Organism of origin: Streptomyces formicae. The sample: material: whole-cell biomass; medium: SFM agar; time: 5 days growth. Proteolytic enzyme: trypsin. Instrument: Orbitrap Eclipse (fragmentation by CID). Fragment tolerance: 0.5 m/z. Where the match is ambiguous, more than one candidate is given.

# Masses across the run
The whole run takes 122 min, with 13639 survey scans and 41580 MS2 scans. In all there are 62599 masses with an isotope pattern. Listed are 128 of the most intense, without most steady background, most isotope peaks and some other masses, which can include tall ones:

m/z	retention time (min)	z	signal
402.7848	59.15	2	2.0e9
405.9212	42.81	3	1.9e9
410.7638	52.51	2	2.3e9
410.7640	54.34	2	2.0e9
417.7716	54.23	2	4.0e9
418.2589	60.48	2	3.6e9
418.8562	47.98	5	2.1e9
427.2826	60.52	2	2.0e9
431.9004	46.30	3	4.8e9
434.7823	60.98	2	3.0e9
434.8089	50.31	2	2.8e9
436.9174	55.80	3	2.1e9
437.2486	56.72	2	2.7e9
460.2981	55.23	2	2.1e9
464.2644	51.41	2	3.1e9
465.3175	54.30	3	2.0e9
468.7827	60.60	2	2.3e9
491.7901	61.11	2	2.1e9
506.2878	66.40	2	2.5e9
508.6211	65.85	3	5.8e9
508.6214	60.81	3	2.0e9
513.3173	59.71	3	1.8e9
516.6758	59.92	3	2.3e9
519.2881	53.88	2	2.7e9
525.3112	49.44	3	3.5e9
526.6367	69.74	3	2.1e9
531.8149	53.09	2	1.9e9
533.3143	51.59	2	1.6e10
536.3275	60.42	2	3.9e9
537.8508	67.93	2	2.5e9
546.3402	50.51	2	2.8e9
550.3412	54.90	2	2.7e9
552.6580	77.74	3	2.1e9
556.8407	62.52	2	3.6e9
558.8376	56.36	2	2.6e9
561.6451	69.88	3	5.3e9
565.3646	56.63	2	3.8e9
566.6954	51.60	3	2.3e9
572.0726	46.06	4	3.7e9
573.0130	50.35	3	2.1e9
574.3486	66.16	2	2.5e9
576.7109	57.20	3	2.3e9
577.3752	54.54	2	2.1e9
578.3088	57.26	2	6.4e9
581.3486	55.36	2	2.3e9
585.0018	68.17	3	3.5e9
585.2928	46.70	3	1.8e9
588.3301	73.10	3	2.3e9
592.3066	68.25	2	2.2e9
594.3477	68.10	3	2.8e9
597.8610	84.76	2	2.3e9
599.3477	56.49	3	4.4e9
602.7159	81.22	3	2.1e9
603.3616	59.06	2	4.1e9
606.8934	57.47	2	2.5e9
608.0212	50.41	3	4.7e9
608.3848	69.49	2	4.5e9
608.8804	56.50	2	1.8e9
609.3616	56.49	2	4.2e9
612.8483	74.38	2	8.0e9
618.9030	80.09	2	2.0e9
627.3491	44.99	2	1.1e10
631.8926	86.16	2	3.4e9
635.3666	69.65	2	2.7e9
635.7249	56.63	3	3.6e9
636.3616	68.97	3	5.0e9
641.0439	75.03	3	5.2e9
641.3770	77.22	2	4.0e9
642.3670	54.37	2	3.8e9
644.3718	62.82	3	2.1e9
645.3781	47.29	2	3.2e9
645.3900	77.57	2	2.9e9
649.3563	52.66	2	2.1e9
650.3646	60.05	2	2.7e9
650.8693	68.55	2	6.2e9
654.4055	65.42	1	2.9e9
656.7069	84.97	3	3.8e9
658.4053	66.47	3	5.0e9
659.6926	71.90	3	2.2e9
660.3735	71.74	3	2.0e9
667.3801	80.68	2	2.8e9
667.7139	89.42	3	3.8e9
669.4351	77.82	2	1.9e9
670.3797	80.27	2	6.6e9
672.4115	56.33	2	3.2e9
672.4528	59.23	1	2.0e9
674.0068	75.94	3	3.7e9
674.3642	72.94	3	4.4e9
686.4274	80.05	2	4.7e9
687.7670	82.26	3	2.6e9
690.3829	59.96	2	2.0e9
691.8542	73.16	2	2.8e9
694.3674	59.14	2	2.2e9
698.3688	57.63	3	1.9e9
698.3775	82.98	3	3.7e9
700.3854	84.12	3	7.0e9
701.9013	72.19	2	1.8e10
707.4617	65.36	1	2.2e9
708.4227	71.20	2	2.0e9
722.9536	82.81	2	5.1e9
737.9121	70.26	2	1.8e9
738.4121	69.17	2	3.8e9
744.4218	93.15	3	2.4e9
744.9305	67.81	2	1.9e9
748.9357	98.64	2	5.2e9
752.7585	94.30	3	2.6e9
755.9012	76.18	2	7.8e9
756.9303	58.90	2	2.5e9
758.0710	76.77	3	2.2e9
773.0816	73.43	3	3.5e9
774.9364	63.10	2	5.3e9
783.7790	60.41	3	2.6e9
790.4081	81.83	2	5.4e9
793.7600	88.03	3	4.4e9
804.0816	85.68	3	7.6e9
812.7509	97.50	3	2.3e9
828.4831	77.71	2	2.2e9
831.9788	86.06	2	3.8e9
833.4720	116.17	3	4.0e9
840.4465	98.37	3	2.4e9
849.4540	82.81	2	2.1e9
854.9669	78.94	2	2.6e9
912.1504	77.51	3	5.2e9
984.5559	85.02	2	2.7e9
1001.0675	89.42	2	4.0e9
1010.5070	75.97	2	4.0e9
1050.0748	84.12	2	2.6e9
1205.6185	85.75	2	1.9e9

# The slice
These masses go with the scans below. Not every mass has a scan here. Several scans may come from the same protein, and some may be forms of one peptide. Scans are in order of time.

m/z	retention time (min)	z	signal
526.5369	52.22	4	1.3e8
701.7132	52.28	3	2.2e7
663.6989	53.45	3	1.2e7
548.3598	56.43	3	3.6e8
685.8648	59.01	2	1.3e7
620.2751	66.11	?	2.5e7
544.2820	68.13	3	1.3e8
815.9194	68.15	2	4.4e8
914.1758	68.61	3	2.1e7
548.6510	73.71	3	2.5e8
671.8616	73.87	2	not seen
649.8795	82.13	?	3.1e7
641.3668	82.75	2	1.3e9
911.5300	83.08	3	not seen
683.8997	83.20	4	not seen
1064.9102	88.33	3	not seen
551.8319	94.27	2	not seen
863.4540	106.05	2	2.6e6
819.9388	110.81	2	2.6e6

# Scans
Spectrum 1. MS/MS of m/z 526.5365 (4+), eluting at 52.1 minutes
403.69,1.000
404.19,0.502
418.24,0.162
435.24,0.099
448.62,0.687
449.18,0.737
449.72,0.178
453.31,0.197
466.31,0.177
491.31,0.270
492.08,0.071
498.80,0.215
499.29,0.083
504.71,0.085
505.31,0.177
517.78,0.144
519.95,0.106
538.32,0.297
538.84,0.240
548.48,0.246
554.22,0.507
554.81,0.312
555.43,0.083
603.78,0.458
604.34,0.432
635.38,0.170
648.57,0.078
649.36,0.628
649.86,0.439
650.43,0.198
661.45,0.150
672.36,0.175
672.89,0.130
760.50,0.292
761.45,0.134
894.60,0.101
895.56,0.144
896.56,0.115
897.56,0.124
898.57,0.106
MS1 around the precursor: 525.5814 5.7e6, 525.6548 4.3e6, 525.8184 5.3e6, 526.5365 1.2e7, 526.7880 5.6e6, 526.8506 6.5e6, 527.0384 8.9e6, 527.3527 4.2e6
Ion assignments:
m/z 435.24: y3
m/z 504.71: y9^2
m/z 554.22: y10^2
m/z 603.78: y11^2
m/z 672.36: y12^2
m/z 448.62: y12^3
m/z 491.31: b2
m/z 661.45: b4
m/z 760.50: b5
m/z 897.56: b6
m/z 498.80: b7^2
m/z 548.48: b8^2
m/z 649.36: b10^2
m/z 418.24: y3-NH3
m/z 761.45: b5 iso1
Top candidate: (+304.21)-GELGVHVVSDGGTRPYR - near certain
Source protein: NADH-quinone oxidoreductase subunit D (nuoD, A0A291QDT1)

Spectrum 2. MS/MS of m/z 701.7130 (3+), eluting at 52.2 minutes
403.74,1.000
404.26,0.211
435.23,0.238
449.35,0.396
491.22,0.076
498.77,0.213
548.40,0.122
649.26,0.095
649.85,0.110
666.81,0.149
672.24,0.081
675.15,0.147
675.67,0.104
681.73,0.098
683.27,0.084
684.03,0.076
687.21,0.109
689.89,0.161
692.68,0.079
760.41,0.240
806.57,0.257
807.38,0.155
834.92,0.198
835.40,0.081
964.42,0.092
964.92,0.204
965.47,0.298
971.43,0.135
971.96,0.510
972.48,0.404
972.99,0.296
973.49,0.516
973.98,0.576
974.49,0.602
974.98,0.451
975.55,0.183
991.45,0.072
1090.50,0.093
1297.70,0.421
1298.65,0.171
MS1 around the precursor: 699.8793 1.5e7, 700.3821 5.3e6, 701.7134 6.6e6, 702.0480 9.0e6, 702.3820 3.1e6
Same neutral mass as scan 1, in a different charge state and at about the same time. Recurring here: scan 1's b2, b5, b7^2, b8^2, b10^2, y3 and y12^2.
Ion assignments:
m/z 435.23: y3
m/z 806.57: y7
m/z 403.74: y7^2
m/z 672.24: y12^2
m/z 491.22: b2
m/z 760.41: b5
m/z 449.35: b6^2
m/z 498.77: b7^2
m/z 548.40: b8^2
m/z 1297.70: b10
m/z 649.85: b10^2
m/z 834.92: b14^2
m/z 965.47: b16^2
m/z 991.45: y9-NH3
m/z 1090.50: y10-NH3
m/z 807.38: y7 iso1
m/z 1298.65: b10 iso1
Top candidate: (+304.21)-GELGVHVVSDGGTRPYR - near certain
Source protein: NADH-quinone oxidoreductase subunit D (nuoD, A0A291QDT1)

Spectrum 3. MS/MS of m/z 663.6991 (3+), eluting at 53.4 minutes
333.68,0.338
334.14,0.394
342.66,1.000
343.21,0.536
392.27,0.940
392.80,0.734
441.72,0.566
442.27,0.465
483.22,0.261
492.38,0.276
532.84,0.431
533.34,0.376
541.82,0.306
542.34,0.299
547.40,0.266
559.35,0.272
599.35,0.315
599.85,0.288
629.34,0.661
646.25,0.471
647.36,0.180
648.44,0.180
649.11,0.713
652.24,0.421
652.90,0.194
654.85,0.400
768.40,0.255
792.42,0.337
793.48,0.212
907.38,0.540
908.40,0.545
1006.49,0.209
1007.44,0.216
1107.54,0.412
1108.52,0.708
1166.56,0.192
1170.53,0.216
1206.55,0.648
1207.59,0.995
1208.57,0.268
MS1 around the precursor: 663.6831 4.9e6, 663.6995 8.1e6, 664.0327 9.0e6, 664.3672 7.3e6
Ion assignments:
m/z 792.42: y7
m/z 907.38: y8
m/z 1006.49: y9
m/z 1107.54: y10
m/z 1206.55: y11
m/z 547.40: b2
m/z 342.66: b3^2
m/z 392.27: b4^2
m/z 441.72: b5^2
m/z 492.38: b6^2
m/z 541.82: b7^2
m/z 599.35: b8^2
m/z 908.40: b14^2
m/z 793.48: y7 iso1
Top candidate: (+304.21)-KNHVVTVDGSVWSTR - very likely; alternatively K(+304.21)NHVVTVDGSVWSTR - long shot
Source protein: Iron(III) dicitrate transport system, periplasmic iron-binding protein FecB (KY5_3421, A0A291Q9R6)

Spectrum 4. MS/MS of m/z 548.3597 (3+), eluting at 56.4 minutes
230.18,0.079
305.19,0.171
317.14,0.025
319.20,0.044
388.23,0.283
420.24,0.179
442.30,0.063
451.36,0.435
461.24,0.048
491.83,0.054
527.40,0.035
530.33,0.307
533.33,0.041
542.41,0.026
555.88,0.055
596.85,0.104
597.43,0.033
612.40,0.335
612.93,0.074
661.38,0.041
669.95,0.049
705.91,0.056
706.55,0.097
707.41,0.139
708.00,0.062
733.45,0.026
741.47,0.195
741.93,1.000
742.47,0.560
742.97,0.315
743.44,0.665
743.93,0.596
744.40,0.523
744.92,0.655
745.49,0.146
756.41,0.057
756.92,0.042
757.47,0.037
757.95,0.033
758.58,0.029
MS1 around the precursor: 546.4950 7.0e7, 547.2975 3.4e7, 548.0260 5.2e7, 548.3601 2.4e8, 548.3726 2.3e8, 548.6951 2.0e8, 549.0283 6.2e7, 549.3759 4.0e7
Ion assignments:
m/z 451.36: y1
m/z 527.40: y4^2
m/z 555.88: y5^2
m/z 612.40: y6^2
m/z 420.24: b1
m/z 533.33: b2
m/z 661.38: b4
m/z 596.85: b6^2
Top candidate: (+304.21)-DLGAVK(+304.21)K(+304.21) - near certain
Source protein: Iron(III) dicitrate transport system, periplasmic iron-binding protein FecB (KY5_3421, A0A291Q9R6)

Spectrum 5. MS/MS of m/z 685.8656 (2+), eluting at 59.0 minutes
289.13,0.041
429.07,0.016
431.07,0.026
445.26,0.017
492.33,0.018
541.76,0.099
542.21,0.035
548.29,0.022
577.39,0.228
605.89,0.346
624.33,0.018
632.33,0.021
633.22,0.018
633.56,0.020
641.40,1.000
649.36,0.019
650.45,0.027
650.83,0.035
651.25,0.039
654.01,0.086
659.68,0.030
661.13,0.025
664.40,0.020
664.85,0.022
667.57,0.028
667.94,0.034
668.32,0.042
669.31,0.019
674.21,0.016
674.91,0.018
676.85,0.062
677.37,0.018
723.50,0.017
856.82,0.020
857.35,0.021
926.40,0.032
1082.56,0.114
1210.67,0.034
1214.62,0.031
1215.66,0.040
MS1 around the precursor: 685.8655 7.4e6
Ion assignments:
m/z 289.13: y4
m/z 926.40: b6
m/z 1082.56: b8
m/z 1210.67: b10
m/z 649.36: b3-H2O
m/z 650.45: b3-NH3
m/z 676.85: parent-H2O^2
Top candidate: (+304.21)-FSQSTAGVAGAA - very likely
Source protein: Integrin-like protein (KY5_0758c, A0A291Q2R0)

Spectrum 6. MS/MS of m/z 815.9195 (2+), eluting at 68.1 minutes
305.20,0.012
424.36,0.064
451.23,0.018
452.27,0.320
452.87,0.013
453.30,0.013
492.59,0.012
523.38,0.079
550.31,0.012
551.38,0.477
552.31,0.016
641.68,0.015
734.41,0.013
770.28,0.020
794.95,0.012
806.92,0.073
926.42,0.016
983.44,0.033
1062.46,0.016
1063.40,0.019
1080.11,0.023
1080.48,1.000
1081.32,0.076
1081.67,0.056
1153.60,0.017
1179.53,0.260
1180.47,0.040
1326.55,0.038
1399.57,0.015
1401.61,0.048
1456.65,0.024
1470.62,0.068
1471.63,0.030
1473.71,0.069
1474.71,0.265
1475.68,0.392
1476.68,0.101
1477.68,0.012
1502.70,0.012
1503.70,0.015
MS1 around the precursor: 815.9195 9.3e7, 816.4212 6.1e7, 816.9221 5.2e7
Ion assignments:
m/z 983.44: y10
m/z 1080.48: y11
m/z 1179.53: y12
m/z 452.27: b1
m/z 551.38: b2
m/z 1153.60: b9
m/z 1456.65: b12
m/z 1062.46: y11-H2O
m/z 424.36: a1
m/z 523.38: a2
m/z 806.92: parent-H2O^2
m/z 552.31: b2 iso1
m/z 1081.32: y11 iso1
m/z 1180.47: y12 iso1
Top candidate: (+304.21)-FVPGGGC(+57.02)SSFVGR - near certain
Source protein: Putative sialidase (KY5_7050c, A0A291QKH3)

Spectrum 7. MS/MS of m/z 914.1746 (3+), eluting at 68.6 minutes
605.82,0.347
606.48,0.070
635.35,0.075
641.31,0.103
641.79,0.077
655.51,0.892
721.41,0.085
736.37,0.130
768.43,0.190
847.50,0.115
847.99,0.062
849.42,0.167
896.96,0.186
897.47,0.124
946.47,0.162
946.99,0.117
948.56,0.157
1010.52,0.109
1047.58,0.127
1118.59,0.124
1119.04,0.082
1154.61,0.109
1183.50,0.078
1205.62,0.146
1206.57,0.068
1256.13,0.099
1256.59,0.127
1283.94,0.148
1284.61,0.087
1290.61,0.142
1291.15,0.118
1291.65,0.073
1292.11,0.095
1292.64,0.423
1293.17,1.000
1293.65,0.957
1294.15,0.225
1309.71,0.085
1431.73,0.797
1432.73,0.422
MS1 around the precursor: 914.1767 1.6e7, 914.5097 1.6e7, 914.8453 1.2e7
Ion assignments:
m/z 635.35: y5
m/z 736.37: y6
m/z 849.42: y7
m/z 948.56: y8
m/z 1047.58: y9
m/z 1205.62: y11
m/z 1431.73: y13
m/z 1010.52: y16^2
m/z 1119.04: y18^2
m/z 1183.50: y19^2
m/z 721.41: b4
m/z 605.82: b6^2
m/z 1309.71: b7
m/z 655.51: b7^2
m/z 768.43: b9^2
m/z 847.50: b11^2
m/z 896.96: b12^2
m/z 946.47: b13^2
m/z 1283.94: b19^2
m/z 1292.64: b7-NH3
m/z 1206.57: y11 iso1
m/z 1432.73: y13 iso1
Top candidate: (+304.21)-AESEGK(+304.21)VPESAVVITGQQFR - near certain
Source protein: Putative sialidase (KY5_7050c, A0A291QKH3)

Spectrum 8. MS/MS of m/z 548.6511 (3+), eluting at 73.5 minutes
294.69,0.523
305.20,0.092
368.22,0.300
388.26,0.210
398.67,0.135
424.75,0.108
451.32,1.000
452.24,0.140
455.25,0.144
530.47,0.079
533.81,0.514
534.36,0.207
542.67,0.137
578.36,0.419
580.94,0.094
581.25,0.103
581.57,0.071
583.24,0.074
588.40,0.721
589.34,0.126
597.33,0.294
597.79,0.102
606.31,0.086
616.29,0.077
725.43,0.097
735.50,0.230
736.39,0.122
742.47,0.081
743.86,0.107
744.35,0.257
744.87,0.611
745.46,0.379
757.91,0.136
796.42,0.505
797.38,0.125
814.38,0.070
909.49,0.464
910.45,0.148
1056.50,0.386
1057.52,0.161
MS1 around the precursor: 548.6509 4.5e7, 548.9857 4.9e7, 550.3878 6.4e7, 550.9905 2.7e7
Ion assignments:
m/z 451.32: y1
m/z 588.40: y2
m/z 294.69: y2^2
m/z 735.50: y3
m/z 368.22: y3^2
m/z 424.75: y4^2
m/z 533.81: y6^2
m/z 578.36: b3
m/z 725.43: b4
m/z 796.42: b5
m/z 398.67: b5^2
m/z 909.49: b6
m/z 455.25: b6^2
m/z 1056.50: b7
m/z 597.33: b8^2
m/z 542.67: parent-H2O^3
m/z 452.24: y1 iso1
m/z 589.34: y2 iso1
m/z 736.39: y3 iso1
m/z 797.38: b5 iso1
m/z 910.45: b6 iso1
m/z 1057.52: b7 iso1
Top candidate: (+304.21)-GTDFALFHK(+304.21) - near certain
Source protein: Putative sialidase (KY5_7050c, A0A291QKH3)

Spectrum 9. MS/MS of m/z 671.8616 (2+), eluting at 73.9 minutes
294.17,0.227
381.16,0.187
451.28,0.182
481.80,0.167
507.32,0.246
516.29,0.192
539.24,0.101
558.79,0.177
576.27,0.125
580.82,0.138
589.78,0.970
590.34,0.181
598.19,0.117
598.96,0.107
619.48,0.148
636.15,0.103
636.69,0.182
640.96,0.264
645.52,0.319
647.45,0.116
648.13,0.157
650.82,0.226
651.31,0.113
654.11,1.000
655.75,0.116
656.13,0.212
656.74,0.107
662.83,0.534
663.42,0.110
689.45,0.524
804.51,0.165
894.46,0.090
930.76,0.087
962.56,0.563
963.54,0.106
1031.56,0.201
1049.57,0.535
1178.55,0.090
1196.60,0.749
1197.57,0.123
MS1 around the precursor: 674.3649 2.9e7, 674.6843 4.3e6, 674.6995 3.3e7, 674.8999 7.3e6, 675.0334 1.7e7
Ion assignments:
m/z 294.17: y2
m/z 381.16: y3
m/z 539.24: y5
m/z 654.11: y6
m/z 576.27: b3
m/z 689.45: b4
m/z 804.51: b5
m/z 962.56: b7
m/z 1049.57: b8
m/z 1196.60: b9
m/z 1031.56: b8-H2O
m/z 1178.55: b9-H2O
m/z 662.83: parent-H2O^2
m/z 963.54: b7 iso1
m/z 1197.57: b9 iso1
Top candidate: (+304.21)-TGLIDGTSFQ - near certain
Source protein: Putative sialidase (KY5_7050c, A0A291QKH3)

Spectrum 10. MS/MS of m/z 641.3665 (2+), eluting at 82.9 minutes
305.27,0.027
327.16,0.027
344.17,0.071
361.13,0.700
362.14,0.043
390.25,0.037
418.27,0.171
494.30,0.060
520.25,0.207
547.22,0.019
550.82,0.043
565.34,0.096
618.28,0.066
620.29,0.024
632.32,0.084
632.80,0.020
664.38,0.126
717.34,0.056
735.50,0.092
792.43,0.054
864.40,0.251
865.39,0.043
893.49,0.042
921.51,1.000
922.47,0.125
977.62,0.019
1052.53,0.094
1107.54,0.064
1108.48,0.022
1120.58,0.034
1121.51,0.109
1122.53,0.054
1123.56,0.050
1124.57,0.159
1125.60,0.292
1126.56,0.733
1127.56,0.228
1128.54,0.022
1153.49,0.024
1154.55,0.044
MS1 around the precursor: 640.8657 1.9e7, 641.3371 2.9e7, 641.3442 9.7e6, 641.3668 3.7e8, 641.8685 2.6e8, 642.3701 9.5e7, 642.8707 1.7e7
Ion assignments:
m/z 361.13: y2
m/z 618.28: y5
m/z 864.40: y7
m/z 418.27: b1
m/z 565.34: b2
m/z 664.38: b3
m/z 735.50: b4
m/z 792.43: b5
m/z 921.51: b6
m/z 1107.54: b7
m/z 344.17: y2-NH3
m/z 390.25: a1
m/z 893.49: a6
m/z 632.32: parent-H2O^2
m/z 362.14: y2 iso1
m/z 865.39: y7 iso1
m/z 922.47: b6 iso1
m/z 1108.48: b7 iso1
Top candidate: (+304.21)-LFVAGEWR - near certain
Source protein: Putative serine protease (KY5_1493, A0A291Q463)

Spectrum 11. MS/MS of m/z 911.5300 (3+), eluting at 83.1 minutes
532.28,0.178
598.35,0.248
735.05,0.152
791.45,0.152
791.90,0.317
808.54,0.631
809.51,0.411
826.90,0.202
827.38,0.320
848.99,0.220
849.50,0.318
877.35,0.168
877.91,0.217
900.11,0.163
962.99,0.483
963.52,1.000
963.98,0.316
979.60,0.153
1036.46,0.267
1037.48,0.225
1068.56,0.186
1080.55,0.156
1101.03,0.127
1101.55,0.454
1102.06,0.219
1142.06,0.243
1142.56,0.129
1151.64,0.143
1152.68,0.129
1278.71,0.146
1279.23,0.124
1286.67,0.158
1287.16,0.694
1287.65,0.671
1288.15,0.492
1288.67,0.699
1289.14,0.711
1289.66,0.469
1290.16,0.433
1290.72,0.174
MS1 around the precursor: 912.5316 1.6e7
Ion assignments:
m/z 598.35: y2
m/z 808.54: y4
m/z 979.60: y6
m/z 1080.55: y7
m/z 1151.64: y8
m/z 849.50: y10^2
m/z 1101.55: y14^2
m/z 532.28: b2
m/z 1036.46: b6
m/z 735.05: b7^2
m/z 791.90: b8^2
m/z 827.38: b9^2
m/z 877.91: b10^2
m/z 963.52: b12^2
m/z 1068.56: b14^2
m/z 1142.06: b15^2
m/z 809.51: y4 iso1
m/z 1152.68: y8 iso1
Top candidate: (+304.21)-NLPEYDK(+304.21)LATGNPIFK(+304.21) - near certain
Source protein: NADH-quinone oxidoreductase subunit D (nuoD, A0A291QDT1)

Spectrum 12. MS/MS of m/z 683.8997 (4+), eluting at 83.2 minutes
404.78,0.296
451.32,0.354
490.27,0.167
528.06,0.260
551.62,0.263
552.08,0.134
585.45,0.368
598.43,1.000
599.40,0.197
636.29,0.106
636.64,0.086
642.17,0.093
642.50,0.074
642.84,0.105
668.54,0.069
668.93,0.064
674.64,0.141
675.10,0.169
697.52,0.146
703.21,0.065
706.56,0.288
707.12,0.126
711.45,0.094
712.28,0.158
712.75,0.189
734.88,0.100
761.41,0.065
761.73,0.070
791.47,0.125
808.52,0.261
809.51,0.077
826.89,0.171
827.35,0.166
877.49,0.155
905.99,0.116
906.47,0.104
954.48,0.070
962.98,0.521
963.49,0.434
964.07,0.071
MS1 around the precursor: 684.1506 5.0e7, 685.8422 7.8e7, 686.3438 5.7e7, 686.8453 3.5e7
Same neutral mass as scan 11, at another charge and at about the same time. Recurring here: that scan's b9^2, b10^2, y2 and y4.
Ion assignments:
m/z 451.32: y1
m/z 598.43: y2
m/z 711.45: y3
m/z 808.52: y4
m/z 404.78: y4^2
m/z 490.27: y6^2
m/z 826.89: b9^2
m/z 877.49: b10^2
m/z 905.99: b11^2
m/z 962.98: b12^2
m/z 734.88: b7^2 or y14^3
m/z 791.47: b8^2 or y4-NH3
m/z 599.40: y2 iso1
m/z 809.51: y4 iso1
Top candidate: (+304.21)-NLPEYDK(+304.21)LATGNPIFK(+304.21) - near certain
Source protein: NADH-quinone oxidoreductase subunit D (nuoD, A0A291QDT1)

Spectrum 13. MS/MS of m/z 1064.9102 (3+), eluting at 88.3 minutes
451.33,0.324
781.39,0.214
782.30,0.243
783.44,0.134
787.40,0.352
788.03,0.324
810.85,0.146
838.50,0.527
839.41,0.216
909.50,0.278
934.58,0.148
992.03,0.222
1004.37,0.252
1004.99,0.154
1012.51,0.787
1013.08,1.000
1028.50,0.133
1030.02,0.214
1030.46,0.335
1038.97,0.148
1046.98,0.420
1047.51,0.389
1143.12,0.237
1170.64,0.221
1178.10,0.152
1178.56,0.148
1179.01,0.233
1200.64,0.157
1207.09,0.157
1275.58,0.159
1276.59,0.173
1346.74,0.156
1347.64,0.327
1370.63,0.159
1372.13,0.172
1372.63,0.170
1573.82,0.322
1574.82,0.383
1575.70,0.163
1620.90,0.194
Ion assignments:
m/z 451.33: y1
m/z 781.39: y5
m/z 838.50: y6
m/z 909.50: y7
m/z 810.85: y15^2
m/z 1200.64: b10
m/z 1573.82: b14
m/z 787.40: b14^2
m/z 1143.12: b22^2
m/z 1178.10: b23^2
m/z 1207.09: b24^2
m/z 1372.13: b28^2
m/z 839.41: y6 iso1
m/z 1574.82: b14 iso1
Top candidate: (+304.21)-ASGPVVSNALGANMPAGITSALAGGSDAK(+304.21) - toss-up
Source protein: Lipid II isoglutaminyl synthase (glutamine-hydrolyzing) subunit MurT (murT, A0A291Q1J9), if the peptide is right

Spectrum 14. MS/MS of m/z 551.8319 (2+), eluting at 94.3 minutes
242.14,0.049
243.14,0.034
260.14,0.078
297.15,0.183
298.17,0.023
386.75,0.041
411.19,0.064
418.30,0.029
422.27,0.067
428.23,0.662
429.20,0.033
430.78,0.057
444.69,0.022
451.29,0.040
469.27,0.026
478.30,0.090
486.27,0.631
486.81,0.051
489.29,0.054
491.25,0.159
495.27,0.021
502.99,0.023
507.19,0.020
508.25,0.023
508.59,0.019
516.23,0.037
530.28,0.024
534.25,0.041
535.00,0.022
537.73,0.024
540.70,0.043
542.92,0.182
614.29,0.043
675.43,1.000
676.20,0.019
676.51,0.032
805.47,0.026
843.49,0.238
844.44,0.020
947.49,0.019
Ion assignments:
m/z 260.14: y2
m/z 428.23: y4
m/z 614.29: y5
m/z 418.30: b1
m/z 489.29: b2
m/z 675.43: b3
m/z 843.49: b5
m/z 242.14: y2-H2O
m/z 411.19: y4-NH3
m/z 542.92: parent-H2O^2
m/z 429.20: y4 iso1
m/z 844.44: b5 iso1
Top candidate: (+304.21)-IAWPAQL - very likely
Source protein: NADH-quinone oxidoreductase subunit D (nuoD, A0A291QDT1)

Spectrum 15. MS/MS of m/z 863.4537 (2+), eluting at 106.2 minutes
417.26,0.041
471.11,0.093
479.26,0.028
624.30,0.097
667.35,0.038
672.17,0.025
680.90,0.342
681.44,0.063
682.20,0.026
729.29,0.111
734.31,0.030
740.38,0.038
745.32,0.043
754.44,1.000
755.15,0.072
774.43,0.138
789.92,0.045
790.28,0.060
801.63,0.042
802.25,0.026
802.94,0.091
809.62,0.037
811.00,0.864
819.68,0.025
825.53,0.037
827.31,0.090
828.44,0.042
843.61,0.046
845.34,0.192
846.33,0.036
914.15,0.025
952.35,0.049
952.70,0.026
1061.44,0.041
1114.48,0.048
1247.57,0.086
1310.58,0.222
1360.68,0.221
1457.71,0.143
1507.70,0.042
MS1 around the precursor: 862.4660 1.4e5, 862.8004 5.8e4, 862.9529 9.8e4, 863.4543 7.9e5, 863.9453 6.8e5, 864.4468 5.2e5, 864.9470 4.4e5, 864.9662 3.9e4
Ion assignments:
m/z 479.26: y4
m/z 952.35: y8
m/z 774.43: b4
m/z 1061.44: b7
m/z 1247.57: b8
m/z 1360.68: b9
m/z 1507.70: b10
Top candidate: (+304.21)-INEIDGDWLFLS - very likely
Source protein: Iron(III) dicitrate transport system, periplasmic iron-binding protein FecB (KY5_3421, A0A291Q9R6)

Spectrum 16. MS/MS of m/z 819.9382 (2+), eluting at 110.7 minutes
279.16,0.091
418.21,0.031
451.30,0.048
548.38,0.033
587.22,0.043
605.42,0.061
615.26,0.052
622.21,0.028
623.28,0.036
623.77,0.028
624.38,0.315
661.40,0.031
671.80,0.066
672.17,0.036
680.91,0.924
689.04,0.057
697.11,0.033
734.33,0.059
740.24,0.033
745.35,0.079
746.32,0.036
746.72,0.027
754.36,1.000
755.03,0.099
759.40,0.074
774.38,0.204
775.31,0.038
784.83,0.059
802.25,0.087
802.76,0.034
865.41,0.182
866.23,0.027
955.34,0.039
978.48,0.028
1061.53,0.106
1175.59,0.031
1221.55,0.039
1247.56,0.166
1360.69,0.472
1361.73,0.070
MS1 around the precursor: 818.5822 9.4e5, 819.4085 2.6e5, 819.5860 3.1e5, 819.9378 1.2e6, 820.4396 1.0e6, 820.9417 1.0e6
Compared with scan 15, the neutral mass is about 87.03 Da lighter. The peaks in common include scan 15's b4, b7, b8 and b9. Moved by the same mass: scan 15's y8 to 865.41 (y7 here).
Ion assignments:
m/z 279.16: y2
m/z 865.41: y7
m/z 978.48: y8
m/z 1221.55: y10
m/z 418.21: b1
m/z 661.40: b3
m/z 774.38: b4
m/z 1061.53: b7
m/z 1247.56: b8
m/z 1360.69: b9
m/z 775.31: b4 iso1
m/z 866.23: y7 iso1
m/z 1361.73: b9 iso1
Top candidate: (+304.21)-INEIDGDWLFL - near certain
Source protein: Iron(III) dicitrate transport system, periplasmic iron-binding protein FecB (KY5_3421, A0A291Q9R6)

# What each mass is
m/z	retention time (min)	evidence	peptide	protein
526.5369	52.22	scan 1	(+304.21)-GELGVHVVSDGGTRPYR	nuoD
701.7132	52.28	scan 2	(+304.21)-GELGVHVVSDGGTRPYR	nuoD
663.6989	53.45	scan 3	(+304.21)-KNHVVTVDGSVWSTR (site uncertain)	Iron(III) dicitrate transport system, periplasmic iron-binding protein FecB (A0A291Q9R6)
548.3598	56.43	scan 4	(+304.21)-DLGAVK(+304.21)K(+304.21)	Iron(III) dicitrate transport system, periplasmic iron-binding protein FecB (A0A291Q9R6)
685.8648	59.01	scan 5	(+304.21)-FSQSTAGVAGAA	Integrin-like protein (A0A291Q2R0)
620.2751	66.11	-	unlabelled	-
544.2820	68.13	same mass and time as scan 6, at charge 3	(+304.21)-FVPGGGC(+57.02)SSFVGR	Putative sialidase (A0A291QKH3)
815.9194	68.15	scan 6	(+304.21)-FVPGGGC(+57.02)SSFVGR	Putative sialidase (A0A291QKH3)
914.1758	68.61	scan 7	(+304.21)-AESEGK(+304.21)VPESAVVITGQQFR	Putative sialidase (A0A291QKH3)
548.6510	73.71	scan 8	(+304.21)-GTDFALFHK(+304.21)	Putative sialidase (A0A291QKH3)
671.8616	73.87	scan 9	(+304.21)-TGLIDGTSFQ	Putative sialidase (A0A291QKH3)
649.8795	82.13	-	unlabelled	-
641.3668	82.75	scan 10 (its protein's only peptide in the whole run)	(+304.21)-LFVAGEWR	Putative serine protease (A0A291Q463) (rests on one peptide)
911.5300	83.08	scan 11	(+304.21)-NLPEYDK(+304.21)LATGNPIFK(+304.21)	nuoD
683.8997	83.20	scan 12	(+304.21)-NLPEYDK(+304.21)LATGNPIFK(+304.21)	nuoD
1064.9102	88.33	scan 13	(+304.21)-ASGPVVSNALGANMPAGITSALAGGSDAK(+304.21) (uncertain)	murT, if the peptide is right
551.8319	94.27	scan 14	(+304.21)-IAWPAQL	nuoD
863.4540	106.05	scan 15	(+304.21)-INEIDGDWLFLS	Iron(III) dicitrate transport system, periplasmic iron-binding protein FecB (A0A291Q9R6)
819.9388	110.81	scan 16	(+304.21)-INEIDGDWLFL	Iron(III) dicitrate transport system, periplasmic iron-binding protein FecB (A0A291Q9R6)

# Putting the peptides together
- Scans 1, 2, 11, 12 and 14: 3 peptides of NADH-quinone oxidoreductase subunit D (nuoD, A0A291QDT1). These scans cover residues 219-234, 328-334 and 386-402 of its 444 residues.
- Scans 3, 4, 15 and 16: 4 peptides of Iron(III) dicitrate transport system, periplasmic iron-binding protein FecB (KY5_3421, A0A291Q9R6). These scans cover residues 260-271 and 292-312 of its 331 residues.
- Scans 6, 7, 8 and 9: 4 peptides of Putative sialidase (KY5_7050c, A0A291QKH3). These scans cover residues 24-33, 69-88, 140-152 and 341-349 of its 620 residues.